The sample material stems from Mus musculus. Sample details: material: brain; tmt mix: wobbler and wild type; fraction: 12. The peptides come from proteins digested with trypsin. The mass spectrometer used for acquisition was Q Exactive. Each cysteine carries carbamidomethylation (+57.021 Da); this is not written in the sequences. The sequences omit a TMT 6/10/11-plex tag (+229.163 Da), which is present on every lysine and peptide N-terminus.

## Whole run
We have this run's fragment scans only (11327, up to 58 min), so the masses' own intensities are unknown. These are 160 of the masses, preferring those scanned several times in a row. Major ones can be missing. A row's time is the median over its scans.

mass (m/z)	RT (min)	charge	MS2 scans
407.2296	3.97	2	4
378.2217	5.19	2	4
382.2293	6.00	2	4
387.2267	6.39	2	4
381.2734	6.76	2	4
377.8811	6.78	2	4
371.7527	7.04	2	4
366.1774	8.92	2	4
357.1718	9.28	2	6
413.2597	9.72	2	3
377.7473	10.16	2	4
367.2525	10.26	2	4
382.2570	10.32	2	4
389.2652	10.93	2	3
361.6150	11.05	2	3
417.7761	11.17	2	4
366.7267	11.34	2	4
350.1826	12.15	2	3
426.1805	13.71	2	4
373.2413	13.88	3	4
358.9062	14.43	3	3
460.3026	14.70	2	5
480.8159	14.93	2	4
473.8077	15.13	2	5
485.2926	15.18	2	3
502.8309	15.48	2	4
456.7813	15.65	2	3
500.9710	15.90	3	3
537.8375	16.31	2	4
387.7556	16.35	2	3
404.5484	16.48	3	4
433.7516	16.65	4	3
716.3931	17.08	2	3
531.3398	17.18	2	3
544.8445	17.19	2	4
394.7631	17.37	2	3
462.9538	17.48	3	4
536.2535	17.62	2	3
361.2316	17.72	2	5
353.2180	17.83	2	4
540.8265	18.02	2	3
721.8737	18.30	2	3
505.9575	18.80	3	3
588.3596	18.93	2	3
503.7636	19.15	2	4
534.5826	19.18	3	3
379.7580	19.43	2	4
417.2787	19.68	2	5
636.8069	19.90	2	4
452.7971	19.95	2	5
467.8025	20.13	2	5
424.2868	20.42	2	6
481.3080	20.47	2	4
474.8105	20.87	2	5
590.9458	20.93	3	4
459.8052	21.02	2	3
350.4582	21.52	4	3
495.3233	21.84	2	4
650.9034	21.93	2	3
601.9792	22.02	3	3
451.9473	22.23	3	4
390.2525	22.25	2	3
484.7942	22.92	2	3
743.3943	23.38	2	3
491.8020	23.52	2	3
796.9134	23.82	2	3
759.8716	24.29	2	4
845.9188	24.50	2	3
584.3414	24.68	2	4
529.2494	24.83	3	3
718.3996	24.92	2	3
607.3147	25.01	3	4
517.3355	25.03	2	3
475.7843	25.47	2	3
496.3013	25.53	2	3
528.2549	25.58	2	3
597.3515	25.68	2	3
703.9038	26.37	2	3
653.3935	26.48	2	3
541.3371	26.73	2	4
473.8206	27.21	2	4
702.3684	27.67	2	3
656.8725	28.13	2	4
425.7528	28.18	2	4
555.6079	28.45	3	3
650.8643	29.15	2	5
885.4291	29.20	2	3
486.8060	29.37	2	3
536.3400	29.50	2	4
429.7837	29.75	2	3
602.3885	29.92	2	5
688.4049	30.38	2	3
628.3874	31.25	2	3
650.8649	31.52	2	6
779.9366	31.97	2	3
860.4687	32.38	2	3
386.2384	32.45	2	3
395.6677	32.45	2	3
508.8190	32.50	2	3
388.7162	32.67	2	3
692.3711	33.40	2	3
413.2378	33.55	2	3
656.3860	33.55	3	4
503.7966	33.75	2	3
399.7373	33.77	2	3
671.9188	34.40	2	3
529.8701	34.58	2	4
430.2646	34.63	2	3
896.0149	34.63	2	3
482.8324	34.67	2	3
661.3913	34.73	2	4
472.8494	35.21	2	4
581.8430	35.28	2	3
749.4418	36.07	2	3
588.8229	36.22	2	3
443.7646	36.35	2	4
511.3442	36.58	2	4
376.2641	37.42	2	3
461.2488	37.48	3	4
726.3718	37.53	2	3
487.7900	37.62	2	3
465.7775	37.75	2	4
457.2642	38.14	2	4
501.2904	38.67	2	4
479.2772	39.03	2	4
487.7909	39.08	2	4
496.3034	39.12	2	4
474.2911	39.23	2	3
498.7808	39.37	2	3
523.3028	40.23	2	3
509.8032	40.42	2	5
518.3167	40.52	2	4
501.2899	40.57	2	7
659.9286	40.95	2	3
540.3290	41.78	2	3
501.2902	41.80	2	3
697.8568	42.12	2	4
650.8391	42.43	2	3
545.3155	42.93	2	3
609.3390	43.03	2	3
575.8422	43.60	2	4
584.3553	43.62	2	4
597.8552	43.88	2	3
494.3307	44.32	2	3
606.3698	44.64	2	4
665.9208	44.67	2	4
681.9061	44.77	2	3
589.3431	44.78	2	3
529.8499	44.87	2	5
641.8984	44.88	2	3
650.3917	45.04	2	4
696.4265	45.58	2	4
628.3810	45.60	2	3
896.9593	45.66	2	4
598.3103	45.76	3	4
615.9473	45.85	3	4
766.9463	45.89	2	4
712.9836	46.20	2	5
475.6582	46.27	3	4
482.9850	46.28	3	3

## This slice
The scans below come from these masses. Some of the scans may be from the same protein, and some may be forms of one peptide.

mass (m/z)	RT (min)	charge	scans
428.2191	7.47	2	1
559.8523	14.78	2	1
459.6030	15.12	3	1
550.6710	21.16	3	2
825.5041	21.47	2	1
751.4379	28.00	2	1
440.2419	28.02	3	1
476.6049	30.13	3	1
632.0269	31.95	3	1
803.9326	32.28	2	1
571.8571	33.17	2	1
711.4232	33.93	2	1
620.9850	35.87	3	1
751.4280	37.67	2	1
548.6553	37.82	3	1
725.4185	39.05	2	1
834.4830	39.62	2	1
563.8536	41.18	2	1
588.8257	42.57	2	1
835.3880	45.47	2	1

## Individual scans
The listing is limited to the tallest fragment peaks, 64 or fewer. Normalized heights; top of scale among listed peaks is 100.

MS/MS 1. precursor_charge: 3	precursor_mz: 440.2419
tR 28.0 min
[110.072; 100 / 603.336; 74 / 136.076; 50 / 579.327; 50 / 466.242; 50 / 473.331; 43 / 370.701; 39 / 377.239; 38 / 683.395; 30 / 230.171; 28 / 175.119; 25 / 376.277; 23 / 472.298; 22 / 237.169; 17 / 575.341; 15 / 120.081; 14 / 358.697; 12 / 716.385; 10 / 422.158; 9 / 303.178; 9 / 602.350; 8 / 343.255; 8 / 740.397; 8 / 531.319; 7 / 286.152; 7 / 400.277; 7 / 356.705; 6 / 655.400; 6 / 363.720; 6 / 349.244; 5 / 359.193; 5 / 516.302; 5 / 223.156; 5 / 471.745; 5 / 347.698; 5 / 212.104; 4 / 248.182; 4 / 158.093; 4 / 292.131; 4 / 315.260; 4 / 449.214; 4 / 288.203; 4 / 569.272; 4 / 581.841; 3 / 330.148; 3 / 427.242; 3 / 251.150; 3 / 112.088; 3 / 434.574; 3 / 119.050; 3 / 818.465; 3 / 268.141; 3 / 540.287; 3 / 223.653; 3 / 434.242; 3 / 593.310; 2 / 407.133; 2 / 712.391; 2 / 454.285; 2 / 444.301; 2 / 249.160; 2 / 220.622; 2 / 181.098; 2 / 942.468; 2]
Shortlist:
1. FPEHLYQR - secure, 99%
Explained peaks:
110.072,imm. H
603.336,b3
136.076,imm. Y
579.327,y4
466.242,y3
370.701,b4^2
377.239,b1
230.171,cleaved tag
175.119,y1
575.341,a3
120.081,imm. F
358.697,y5^2
716.385,y5
303.178,y2
740.397,b4
286.152,y2-NH3
349.244,a1
223.156,HL-CO internal
471.745,y7^2
158.093,y1-NH3
292.131,YQ internal
449.214,y3-NH3
427.242,b5^2
251.150,HL internal
112.088,imm. R-NH3
434.574,p-H2O^3+i
434.242,p-H2O^3

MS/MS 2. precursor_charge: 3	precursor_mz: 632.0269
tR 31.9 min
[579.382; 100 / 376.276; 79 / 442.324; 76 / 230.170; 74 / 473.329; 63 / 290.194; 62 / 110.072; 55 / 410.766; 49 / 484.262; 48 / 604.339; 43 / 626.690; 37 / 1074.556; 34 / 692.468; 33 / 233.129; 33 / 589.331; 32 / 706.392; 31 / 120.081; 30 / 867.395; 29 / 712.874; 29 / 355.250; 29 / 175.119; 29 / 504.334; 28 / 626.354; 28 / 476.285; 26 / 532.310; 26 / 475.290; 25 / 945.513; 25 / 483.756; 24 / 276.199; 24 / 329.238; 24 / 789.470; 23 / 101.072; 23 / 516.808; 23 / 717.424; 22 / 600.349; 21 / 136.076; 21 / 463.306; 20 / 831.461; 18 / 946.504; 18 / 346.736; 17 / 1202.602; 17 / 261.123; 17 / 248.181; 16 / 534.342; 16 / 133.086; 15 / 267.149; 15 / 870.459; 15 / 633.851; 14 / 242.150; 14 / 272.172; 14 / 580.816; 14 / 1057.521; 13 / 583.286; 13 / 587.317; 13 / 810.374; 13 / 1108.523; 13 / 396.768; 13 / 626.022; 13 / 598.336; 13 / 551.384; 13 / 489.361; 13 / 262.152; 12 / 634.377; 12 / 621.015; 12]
Shortlist:
1. VLHLQENNIQTISR - secure, 99%
Explained peaks:
579.382,b3
442.324,b2
230.170,cleaved tag
290.194,b3^2
110.072,imm. H
410.766,b5^2
604.339,y5
626.690,p-NH3^3+i
1074.556,y9
692.468,b4
589.331,b8^2
175.119,y1
626.354,p-NH3^3
476.285,y4
532.310,b7^2
475.290,b6^2
945.513,y8
329.238,b1
101.072,imm. Q
717.424,y6
831.461,y7
346.736,b4^2
1202.602,y10
242.150,LQ internal
580.816,b8-NH3^2
1057.521,y9-NH3
587.317,y5-NH3
626.022,p-H2O^3
551.384,a3
262.152,y2

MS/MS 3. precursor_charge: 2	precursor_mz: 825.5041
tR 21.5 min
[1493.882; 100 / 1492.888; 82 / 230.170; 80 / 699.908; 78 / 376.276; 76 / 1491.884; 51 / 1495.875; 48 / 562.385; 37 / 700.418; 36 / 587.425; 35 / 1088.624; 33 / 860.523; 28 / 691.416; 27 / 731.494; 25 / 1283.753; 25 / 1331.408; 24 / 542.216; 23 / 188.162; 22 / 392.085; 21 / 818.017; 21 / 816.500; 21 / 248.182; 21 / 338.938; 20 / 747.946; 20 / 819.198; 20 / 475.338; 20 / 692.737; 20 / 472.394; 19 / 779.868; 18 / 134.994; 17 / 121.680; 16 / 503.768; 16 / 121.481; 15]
Shortlist:
1. KGSEVESVK - secure, 99%
Explained peaks:
230.170,cleaved tag
376.276,y1
562.385,y3
587.425,b1
1088.624,b6
860.523,b4
691.416,y4
731.494,b3
816.500,p-H2O^2
475.338,y2

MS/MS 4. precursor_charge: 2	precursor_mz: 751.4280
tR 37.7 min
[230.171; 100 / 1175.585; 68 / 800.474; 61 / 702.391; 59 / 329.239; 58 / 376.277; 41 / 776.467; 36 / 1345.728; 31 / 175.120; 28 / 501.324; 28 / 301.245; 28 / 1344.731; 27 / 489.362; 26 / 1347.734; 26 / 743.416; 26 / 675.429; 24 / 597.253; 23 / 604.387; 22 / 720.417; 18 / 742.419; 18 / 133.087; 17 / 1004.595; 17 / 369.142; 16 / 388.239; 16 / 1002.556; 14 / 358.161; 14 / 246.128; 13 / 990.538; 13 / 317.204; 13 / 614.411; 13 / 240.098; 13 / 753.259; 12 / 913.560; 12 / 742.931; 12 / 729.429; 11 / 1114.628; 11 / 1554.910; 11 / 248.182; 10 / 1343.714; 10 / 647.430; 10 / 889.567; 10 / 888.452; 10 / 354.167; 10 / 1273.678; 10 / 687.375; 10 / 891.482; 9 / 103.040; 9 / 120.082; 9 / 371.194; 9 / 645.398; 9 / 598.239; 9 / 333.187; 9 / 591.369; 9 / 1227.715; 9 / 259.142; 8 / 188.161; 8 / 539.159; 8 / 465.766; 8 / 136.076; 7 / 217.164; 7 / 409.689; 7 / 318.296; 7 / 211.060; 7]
Shortlist:
1. SALLADIQQGTR - secure, 99%
Explained peaks:
230.171,cleaved tag
800.474,b6
702.391,y6
175.120,y1
501.324,b3
742.419,p-H2O^2
388.239,b2
317.204,b1
614.411,b4
913.560,b7
1114.628,y10
888.452,y8
333.187,y3
259.142,y2-NH3

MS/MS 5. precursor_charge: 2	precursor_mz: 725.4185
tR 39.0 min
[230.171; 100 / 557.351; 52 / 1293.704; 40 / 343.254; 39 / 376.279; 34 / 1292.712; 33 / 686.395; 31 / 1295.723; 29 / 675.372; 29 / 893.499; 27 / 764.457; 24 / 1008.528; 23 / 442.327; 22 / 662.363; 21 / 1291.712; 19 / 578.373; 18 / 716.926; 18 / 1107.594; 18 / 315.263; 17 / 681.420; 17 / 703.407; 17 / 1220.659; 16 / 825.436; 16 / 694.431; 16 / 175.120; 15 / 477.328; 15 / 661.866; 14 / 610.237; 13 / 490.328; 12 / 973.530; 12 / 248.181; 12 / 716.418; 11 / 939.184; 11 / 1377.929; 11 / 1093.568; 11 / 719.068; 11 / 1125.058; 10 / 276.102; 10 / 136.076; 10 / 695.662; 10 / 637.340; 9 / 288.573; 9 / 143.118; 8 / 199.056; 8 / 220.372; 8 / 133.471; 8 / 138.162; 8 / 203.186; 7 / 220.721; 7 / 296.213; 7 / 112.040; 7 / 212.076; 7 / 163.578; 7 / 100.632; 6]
Shortlist:
1. LVDEWTTK - secure, 99%
Explained peaks:
230.171,cleaved tag
557.351,b3
343.254,b1
376.279,y1
686.395,b4
893.499,y5
764.457,y4
1008.528,y6
442.327,b2
578.373,y3
716.926,p-H2O^2+i
1107.594,y7
315.263,a1
477.328,y2
973.530,b6
716.418,p-H2O^2

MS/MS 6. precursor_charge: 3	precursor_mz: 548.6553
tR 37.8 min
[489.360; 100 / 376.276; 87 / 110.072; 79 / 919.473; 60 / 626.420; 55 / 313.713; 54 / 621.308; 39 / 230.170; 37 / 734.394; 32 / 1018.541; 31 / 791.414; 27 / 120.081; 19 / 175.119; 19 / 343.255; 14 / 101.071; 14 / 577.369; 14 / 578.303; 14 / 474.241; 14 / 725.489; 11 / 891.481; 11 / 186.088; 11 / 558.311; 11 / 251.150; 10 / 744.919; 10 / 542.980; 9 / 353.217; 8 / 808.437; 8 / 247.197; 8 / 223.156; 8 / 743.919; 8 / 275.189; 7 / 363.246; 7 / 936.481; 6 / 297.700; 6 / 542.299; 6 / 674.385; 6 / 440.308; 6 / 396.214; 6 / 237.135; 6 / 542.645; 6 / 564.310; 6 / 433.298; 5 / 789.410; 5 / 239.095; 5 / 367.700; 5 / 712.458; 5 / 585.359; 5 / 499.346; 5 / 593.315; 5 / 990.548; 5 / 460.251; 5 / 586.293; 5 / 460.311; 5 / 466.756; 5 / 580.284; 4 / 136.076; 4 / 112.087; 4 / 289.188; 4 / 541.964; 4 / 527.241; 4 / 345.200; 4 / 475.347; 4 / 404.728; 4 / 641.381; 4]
Shortlist:
1. DEFLGQVHLK - secure, 99%
Explained peaks:
489.360,y2
376.276,y1
110.072,imm. H
919.473,b6
626.420,y3
313.713,y3^2
621.308,b3
230.170,cleaved tag
734.394,b4
1018.541,b7
791.414,b5
120.081,imm. F
101.071,imm. Q
578.303,b8^2
474.241,b2
725.489,y4
891.481,a6
186.088,GQ internal
251.150,HL internal
542.980,p-NH3^3
223.156,HL-CO internal
363.246,y4^2
237.135,VH internal
593.315,a3
990.548,a7
345.200,b1
641.381,y9-H2O^2

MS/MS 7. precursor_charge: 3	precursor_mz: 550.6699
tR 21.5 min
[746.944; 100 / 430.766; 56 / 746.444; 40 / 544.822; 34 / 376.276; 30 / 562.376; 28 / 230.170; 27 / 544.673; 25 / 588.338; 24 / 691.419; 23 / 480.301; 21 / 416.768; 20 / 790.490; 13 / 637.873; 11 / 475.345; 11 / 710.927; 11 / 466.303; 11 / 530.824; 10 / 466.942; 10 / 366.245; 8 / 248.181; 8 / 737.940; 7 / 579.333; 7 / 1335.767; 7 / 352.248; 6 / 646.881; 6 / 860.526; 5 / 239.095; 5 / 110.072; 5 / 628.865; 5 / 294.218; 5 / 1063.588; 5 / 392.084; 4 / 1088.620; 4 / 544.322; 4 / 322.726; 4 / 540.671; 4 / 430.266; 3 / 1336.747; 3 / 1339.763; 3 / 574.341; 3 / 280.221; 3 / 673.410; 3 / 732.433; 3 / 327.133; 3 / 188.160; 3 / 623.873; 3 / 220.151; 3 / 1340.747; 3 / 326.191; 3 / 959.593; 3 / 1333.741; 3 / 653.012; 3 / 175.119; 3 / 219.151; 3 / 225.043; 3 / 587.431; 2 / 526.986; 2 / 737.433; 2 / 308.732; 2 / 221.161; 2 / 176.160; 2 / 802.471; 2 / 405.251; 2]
Same neutral mass as scan 3, in a different charge state and at about the same time. Recurring here: scan 3's b1, b4, y1, y2, y3 and y4.
Shortlist:
1. KGSEVESVK - secure, 99%
Explained peaks:
430.766,b4^2
544.822,b6^2
376.276,y1
562.376,y3
230.170,cleaved tag
544.673,p-H2O^3
588.338,b7^2
691.419,y4
480.301,b5^2
790.490,y5
637.873,b8^2
475.345,y2
366.245,b3^2
579.333,b7-H2O^2
860.526,b4
628.865,b8-H2O^2
294.218,b1^2
1063.588,y8
322.726,b2^2
673.410,y4-H2O
959.593,b5
587.431,b1

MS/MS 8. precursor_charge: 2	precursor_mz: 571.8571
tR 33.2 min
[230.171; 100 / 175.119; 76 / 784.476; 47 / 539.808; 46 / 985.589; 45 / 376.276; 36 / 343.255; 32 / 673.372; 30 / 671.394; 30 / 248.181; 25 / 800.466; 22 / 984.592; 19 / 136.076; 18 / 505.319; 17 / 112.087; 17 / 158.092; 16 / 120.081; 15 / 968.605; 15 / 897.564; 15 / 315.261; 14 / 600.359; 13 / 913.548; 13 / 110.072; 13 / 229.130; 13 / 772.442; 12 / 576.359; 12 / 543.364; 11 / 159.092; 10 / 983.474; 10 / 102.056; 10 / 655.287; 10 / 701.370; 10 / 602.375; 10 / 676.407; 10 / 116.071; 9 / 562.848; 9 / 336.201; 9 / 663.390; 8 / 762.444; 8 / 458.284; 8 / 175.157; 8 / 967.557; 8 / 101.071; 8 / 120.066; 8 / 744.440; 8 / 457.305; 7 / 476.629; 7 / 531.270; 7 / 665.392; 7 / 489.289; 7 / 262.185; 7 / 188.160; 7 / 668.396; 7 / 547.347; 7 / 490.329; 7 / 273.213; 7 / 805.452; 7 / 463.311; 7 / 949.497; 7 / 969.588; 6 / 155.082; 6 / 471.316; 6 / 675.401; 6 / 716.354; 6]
Shortlist:
1. LQEALIAR - secure, 99%
Explained peaks:
230.171,cleaved tag
175.119,y1
784.476,b5
343.255,b1
671.394,b4
800.466,y7
112.087,imm. R-NH3
158.092,y1-NH3
968.605,b7
897.564,b6
315.261,a1
600.359,b3
229.130,y2-NH3
543.364,y5
102.056,imm. E
562.848,p-H2O^2
101.071,imm. Q
471.316,b2

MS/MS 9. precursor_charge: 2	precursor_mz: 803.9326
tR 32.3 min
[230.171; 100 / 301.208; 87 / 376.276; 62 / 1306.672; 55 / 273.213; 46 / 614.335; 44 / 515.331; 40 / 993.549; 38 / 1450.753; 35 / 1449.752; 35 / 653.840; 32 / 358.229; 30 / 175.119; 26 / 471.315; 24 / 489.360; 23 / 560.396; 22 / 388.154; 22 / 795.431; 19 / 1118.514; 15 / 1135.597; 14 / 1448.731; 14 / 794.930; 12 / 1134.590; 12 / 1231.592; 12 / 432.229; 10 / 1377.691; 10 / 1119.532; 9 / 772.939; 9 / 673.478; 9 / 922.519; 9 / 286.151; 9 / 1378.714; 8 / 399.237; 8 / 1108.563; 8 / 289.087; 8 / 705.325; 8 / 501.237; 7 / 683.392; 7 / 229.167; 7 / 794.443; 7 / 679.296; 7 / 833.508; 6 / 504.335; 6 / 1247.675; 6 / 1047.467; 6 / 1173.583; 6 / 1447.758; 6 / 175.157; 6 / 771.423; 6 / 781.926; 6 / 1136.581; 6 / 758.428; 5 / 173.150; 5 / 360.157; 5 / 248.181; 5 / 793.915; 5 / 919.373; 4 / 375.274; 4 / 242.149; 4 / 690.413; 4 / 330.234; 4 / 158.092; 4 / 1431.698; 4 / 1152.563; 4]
Shortlist:
1. APTDCCLALK - secure, 99%
Explained peaks:
230.171,cleaved tag
301.208,b1
376.276,y1
1306.672,y9
273.213,a1
614.335,b4
993.549,y6
653.840,y9^2
471.315,a3
489.360,y2
560.396,y3
795.431,p-NH3^2
1118.514,b8
794.930,p-H2O^2
1231.592,b9
673.478,y4
1108.563,y7
833.508,y5
1047.467,b7

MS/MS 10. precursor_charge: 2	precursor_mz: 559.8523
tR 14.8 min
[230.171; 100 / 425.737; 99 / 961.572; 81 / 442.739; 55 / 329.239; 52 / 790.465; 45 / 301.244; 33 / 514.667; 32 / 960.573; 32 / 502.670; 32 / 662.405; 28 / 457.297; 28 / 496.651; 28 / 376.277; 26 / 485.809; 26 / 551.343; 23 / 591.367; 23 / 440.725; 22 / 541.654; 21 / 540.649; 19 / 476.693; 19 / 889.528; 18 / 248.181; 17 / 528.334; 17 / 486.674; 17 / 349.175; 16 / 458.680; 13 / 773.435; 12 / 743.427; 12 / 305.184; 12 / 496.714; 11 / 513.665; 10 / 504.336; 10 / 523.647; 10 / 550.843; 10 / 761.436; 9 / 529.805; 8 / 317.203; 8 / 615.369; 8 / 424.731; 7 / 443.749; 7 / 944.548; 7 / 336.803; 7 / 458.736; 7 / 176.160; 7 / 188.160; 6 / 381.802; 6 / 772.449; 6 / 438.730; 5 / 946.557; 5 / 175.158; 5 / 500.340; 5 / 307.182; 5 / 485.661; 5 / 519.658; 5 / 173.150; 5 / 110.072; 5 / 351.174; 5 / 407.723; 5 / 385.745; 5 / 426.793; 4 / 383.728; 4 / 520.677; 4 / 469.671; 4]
Shortlist:
1. GLGASQK - uncertain, 50%
Explained peaks:
230.171,cleaved tag
662.405,y4
457.297,b3
376.277,y1
551.343,p-NH3^2
591.367,y3
528.334,b4
743.427,b6
504.336,y2
550.843,p-H2O^2
615.369,b5
500.340,a4

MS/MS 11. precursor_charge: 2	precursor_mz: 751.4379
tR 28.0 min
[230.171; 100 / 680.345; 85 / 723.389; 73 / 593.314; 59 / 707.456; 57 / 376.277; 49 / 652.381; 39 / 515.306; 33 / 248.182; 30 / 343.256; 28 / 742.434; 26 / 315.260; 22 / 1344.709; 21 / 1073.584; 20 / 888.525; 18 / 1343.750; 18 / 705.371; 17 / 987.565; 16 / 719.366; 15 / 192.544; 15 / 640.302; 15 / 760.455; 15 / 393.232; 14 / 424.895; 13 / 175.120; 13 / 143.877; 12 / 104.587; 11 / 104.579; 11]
Shortlist:
1. LGDVQGVNNK - secure, 99%
Explained peaks:
230.171,cleaved tag
376.277,y1
515.306,b3
343.256,b1
742.434,b5
315.260,a1
760.455,y5

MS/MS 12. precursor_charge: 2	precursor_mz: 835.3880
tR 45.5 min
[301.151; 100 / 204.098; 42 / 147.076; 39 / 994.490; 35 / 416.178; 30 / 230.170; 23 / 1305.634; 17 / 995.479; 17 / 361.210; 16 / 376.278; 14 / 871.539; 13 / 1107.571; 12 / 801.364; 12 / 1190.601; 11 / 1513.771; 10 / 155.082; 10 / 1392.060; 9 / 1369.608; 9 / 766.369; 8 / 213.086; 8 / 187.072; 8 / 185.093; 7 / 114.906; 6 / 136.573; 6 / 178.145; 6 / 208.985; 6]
Shortlist:
1. MFGSNLDLM(+15.99)DPGQ - secure, 99%
Explained peaks:
301.151,y3
204.098,y2
147.076,y1
994.490,b7
416.178,y4
230.170,cleaved tag
1305.634,b10-CH4SO
361.210,b1
1107.571,b8
1190.601,b9-CH4SO
155.082,PG internal
766.369,b5
213.086,DP internal
187.072,y2-NH3
185.093,DP-CO internal

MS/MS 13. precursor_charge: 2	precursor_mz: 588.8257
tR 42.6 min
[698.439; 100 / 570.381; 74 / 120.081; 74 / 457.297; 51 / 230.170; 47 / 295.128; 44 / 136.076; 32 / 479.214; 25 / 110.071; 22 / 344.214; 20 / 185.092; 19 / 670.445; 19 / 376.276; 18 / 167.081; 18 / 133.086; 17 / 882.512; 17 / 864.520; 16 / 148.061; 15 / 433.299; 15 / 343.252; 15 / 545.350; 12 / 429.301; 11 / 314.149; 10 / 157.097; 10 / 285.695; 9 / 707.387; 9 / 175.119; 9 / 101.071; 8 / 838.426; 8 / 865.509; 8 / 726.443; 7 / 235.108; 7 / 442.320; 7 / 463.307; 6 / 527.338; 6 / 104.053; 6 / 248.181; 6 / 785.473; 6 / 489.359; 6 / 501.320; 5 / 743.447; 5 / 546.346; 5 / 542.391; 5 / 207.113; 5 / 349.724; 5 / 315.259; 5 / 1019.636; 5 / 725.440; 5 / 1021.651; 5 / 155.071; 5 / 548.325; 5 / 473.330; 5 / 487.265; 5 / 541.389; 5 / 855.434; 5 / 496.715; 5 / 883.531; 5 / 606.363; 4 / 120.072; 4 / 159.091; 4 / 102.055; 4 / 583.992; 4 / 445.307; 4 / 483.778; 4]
Shortlist: unassigned

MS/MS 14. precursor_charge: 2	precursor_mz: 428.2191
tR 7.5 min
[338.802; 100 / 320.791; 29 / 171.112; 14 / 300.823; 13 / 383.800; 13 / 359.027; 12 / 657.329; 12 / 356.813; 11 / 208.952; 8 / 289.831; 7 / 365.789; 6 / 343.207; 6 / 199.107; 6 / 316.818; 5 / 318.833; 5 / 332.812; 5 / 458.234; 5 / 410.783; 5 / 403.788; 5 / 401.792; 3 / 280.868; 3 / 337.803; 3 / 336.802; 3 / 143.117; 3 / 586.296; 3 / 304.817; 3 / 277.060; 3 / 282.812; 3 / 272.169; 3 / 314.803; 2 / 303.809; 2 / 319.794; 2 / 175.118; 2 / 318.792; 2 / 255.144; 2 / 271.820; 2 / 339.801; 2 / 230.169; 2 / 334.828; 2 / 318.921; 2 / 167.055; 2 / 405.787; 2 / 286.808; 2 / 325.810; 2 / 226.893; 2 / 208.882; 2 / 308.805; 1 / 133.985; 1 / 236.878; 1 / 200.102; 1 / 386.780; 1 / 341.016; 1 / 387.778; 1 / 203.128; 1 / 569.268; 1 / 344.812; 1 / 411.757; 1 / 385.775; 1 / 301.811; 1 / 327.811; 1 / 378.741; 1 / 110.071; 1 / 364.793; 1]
Shortlist: no peptide assigned

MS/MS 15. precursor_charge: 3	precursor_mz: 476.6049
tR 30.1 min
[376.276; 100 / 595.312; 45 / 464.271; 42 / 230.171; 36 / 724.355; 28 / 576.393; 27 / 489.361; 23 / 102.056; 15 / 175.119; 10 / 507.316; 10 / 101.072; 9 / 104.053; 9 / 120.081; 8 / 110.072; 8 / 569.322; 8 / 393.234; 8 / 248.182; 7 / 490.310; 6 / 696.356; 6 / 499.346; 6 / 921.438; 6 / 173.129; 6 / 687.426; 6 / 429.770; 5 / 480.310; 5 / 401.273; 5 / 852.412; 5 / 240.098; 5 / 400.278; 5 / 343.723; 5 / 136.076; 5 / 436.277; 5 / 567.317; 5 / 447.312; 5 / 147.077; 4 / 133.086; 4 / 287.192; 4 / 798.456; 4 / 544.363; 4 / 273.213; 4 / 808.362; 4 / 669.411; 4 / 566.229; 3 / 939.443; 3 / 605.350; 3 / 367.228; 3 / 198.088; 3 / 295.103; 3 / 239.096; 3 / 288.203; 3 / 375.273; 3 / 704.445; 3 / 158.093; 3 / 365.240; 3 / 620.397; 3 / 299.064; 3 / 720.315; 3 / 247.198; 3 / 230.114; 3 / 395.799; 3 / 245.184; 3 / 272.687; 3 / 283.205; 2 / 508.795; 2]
Shortlist:
1. YAMEQSIK - secure, 99%
Explained peaks:
376.276,y1
595.312,b3
464.271,b2
230.171,cleaved tag
724.355,b4
576.393,y3
489.361,y2
102.056,imm. E
101.072,imm. Q
104.053,imm. M
393.234,b1
696.356,a4
921.438,b6-H2O
687.426,y4-NH3
852.412,b5
343.723,y4-H2O^2
136.076,imm. Y
436.277,a2
567.317,a3
939.443,b6
704.445,y4
365.240,a1
245.184,y2^2

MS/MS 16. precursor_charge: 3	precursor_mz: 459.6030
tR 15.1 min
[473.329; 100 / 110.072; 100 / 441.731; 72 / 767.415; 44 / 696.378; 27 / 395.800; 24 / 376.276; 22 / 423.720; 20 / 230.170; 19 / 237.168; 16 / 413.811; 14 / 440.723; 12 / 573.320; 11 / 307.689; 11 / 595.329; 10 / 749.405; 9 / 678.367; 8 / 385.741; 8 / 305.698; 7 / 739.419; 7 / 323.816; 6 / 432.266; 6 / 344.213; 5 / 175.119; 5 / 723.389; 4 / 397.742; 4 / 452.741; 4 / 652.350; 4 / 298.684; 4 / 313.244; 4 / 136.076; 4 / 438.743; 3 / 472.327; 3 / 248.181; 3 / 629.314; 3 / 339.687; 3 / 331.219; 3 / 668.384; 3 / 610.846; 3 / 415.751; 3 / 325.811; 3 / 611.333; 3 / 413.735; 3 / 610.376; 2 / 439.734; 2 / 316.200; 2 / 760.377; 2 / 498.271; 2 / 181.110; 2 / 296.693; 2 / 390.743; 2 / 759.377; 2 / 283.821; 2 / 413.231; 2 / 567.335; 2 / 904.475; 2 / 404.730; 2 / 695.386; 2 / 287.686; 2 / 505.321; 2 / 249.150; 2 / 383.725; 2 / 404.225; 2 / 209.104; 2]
Shortlist:
1. TTYTAHPK - secure, 99%
Explained peaks:
473.329,y2
110.072,imm. H
767.415,b5
696.378,b4
376.276,y1
230.170,cleaved tag
237.168,y2^2
595.329,b3
749.405,b5-H2O
678.367,b4-H2O
305.698,y3^2
739.419,a5
432.266,b2
452.741,b6^2
136.076,imm. Y
331.219,b1
668.384,a4
181.110,AH-CO internal
567.335,a3
904.475,b6
209.104,AH internal

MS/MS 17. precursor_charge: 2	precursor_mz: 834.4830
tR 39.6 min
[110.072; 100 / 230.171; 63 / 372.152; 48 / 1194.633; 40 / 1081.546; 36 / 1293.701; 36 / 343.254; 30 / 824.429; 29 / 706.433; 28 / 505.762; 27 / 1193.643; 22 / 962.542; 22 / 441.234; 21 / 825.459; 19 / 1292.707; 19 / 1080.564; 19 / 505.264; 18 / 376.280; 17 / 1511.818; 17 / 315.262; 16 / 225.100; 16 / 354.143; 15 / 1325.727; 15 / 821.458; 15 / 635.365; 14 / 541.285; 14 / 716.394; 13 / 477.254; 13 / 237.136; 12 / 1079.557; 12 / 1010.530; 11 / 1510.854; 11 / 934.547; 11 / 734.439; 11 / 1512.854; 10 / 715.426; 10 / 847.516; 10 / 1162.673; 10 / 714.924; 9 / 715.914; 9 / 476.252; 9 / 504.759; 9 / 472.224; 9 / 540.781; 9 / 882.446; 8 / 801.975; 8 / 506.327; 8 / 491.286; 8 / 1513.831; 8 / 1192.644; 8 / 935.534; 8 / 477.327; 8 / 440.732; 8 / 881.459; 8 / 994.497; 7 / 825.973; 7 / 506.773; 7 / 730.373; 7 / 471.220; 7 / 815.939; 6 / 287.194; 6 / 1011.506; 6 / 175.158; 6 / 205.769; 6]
Shortlist:
1. LYEVIDTQTK - secure, 99%
Explained peaks:
230.171,cleaved tag
343.254,b1
706.433,y4
962.542,b6
1292.707,b9
376.280,y1
315.262,a1
1325.727,y9
821.458,y5
635.365,b3
934.547,y6
734.439,b4
847.516,b5
1162.673,y8
506.327,b2
477.327,y2
825.973,p-NH3^2

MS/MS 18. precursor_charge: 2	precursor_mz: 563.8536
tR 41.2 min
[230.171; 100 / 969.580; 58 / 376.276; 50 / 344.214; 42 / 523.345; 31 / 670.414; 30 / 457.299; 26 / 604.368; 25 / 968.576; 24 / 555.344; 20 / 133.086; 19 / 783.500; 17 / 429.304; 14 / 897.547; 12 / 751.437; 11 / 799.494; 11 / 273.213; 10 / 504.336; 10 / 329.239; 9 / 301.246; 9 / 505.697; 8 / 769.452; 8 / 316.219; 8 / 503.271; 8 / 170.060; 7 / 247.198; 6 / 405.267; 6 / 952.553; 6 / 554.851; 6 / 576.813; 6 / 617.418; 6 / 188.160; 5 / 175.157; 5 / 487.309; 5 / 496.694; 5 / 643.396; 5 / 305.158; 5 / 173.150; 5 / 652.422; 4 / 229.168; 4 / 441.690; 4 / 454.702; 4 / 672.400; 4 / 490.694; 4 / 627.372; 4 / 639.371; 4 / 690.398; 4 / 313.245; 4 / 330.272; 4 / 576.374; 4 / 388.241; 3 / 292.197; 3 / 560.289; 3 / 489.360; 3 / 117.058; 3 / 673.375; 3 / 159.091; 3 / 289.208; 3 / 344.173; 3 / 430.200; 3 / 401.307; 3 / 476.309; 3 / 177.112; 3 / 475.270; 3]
Shortlist:
1. NPVGPGK - uncertain, 60%
Explained peaks:
230.171,cleaved tag
376.276,y1
344.214,b1
555.344,p-NH3^2
783.500,y6
751.437,b6
316.219,a1
554.851,p-H2O^2

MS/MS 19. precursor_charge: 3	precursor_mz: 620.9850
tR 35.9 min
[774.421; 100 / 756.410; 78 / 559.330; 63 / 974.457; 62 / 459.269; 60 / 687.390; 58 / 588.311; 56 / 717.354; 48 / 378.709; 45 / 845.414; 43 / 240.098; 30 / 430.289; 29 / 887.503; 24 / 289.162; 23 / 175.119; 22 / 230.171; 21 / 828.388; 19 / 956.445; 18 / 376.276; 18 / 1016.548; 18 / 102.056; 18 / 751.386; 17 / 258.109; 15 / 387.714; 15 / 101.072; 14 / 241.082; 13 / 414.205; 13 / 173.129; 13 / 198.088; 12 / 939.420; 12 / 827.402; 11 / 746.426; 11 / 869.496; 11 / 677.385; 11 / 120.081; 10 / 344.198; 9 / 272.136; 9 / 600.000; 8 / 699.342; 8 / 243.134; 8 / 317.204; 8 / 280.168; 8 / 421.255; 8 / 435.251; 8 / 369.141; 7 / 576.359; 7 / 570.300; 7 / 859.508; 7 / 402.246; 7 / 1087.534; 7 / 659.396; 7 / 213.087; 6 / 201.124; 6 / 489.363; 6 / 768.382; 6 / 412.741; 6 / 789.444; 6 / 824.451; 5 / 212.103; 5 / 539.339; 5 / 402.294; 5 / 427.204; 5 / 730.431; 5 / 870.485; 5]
Shortlist:
1. SIEQSIEQEEGLNR - secure, 99%
Explained peaks:
774.421,b5
756.410,b5-H2O
559.330,b3
974.457,y8
459.269,y4
687.390,b4
588.311,y5
717.354,y6
845.414,y7
240.098,EQ-H2O internal
430.289,b2
887.503,b6
289.162,y2
175.119,y1
230.171,cleaved tag
828.388,y7-NH3
956.445,y8-H2O
1016.548,b7
102.056,imm. E
258.109,EQ internal
101.072,imm. Q
414.205,y7-H2O^2
173.129,SI-CO internal
827.402,y7-H2O
746.426,a5
869.496,b6-H2O
272.136,y2-NH3
699.342,y6-H2O
243.134,IE internal
317.204,b1
570.300,y5-H2O
859.508,a6
402.246,y3
1087.534,y9
659.396,a4
201.124,SI internal
402.294,a2
870.485,b6-NH3

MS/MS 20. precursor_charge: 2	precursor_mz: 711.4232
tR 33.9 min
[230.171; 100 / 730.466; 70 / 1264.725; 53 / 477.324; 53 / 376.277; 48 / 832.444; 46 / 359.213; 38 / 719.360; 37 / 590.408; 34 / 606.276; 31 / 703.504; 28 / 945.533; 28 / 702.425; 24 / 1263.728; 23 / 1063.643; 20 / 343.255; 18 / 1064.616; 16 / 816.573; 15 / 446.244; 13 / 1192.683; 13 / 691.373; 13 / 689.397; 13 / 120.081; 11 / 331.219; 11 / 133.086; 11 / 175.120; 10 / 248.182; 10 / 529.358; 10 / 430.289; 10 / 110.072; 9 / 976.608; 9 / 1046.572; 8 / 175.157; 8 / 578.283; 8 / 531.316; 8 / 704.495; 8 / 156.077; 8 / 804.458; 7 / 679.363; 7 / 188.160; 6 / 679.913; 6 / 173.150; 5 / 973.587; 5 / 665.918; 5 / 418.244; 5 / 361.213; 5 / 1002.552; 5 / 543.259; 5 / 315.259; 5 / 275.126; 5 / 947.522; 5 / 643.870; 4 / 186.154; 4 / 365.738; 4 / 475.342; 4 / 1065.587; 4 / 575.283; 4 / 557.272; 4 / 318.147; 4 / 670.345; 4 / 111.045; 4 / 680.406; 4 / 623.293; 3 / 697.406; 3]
Shortlist:
1. ESCILITK - secure, 99%
Explained peaks:
230.171,cleaved tag
477.324,y2
376.277,y1
832.444,b5
359.213,b1
719.360,b4
590.408,y3
606.276,b3
945.533,b6
702.425,p-H2O^2
1063.643,y7
816.573,y5
446.244,b2
331.219,a1
976.608,y6
1046.572,b7
578.283,a3

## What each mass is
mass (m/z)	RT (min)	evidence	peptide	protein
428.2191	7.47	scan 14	unknown	-
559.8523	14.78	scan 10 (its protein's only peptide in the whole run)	GLGASQK (only a guess)	Dcun1d2, if the peptide is right (rests on one peptide)
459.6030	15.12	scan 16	TTYTAHPK	Hgs
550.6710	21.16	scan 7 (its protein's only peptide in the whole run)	KGSEVESVK	Prkacb (rests on one peptide)
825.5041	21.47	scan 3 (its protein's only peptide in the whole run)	KGSEVESVK	Prkacb (rests on one peptide)
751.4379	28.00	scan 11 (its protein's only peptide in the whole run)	LGDVQGVNNK	gag-pol (rests on one peptide)
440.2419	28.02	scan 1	FPEHLYQR	Crmp1
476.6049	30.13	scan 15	YAMEQSIK	Puf60
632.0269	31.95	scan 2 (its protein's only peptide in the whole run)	VLHLQENNIQTISR	Flrt2 (rests on one peptide)
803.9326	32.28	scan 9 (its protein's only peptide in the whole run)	APTDCCLALK	Raph1 (rests on one peptide)
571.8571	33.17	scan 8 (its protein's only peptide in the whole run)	LQEALIAR	Golgb1 (rests on one peptide)
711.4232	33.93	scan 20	ESCILITK	Hectd4
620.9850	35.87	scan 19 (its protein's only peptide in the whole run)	SIEQSIEQEEGLNR	Stx1a (rests on one peptide)
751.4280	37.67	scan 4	SALLADIQQGTR	Wipf3
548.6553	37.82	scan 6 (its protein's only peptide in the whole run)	DEFLGQVHLK	Capn5 (rests on one peptide)
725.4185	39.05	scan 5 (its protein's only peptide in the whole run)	LVDEWTTK	Wnk2 (rests on one peptide)
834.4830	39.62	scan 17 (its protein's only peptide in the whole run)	LYEVIDTQTK	Snrk (rests on one peptide)
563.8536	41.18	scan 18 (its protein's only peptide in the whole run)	NPVGPGK (uncertain)	Rsph1, if the peptide is right (rests on one peptide)
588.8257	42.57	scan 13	unknown	-
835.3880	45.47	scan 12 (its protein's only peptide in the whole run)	MFGSNLDLM(+15.99)DPGQ	Prkar2a (rests on one peptide)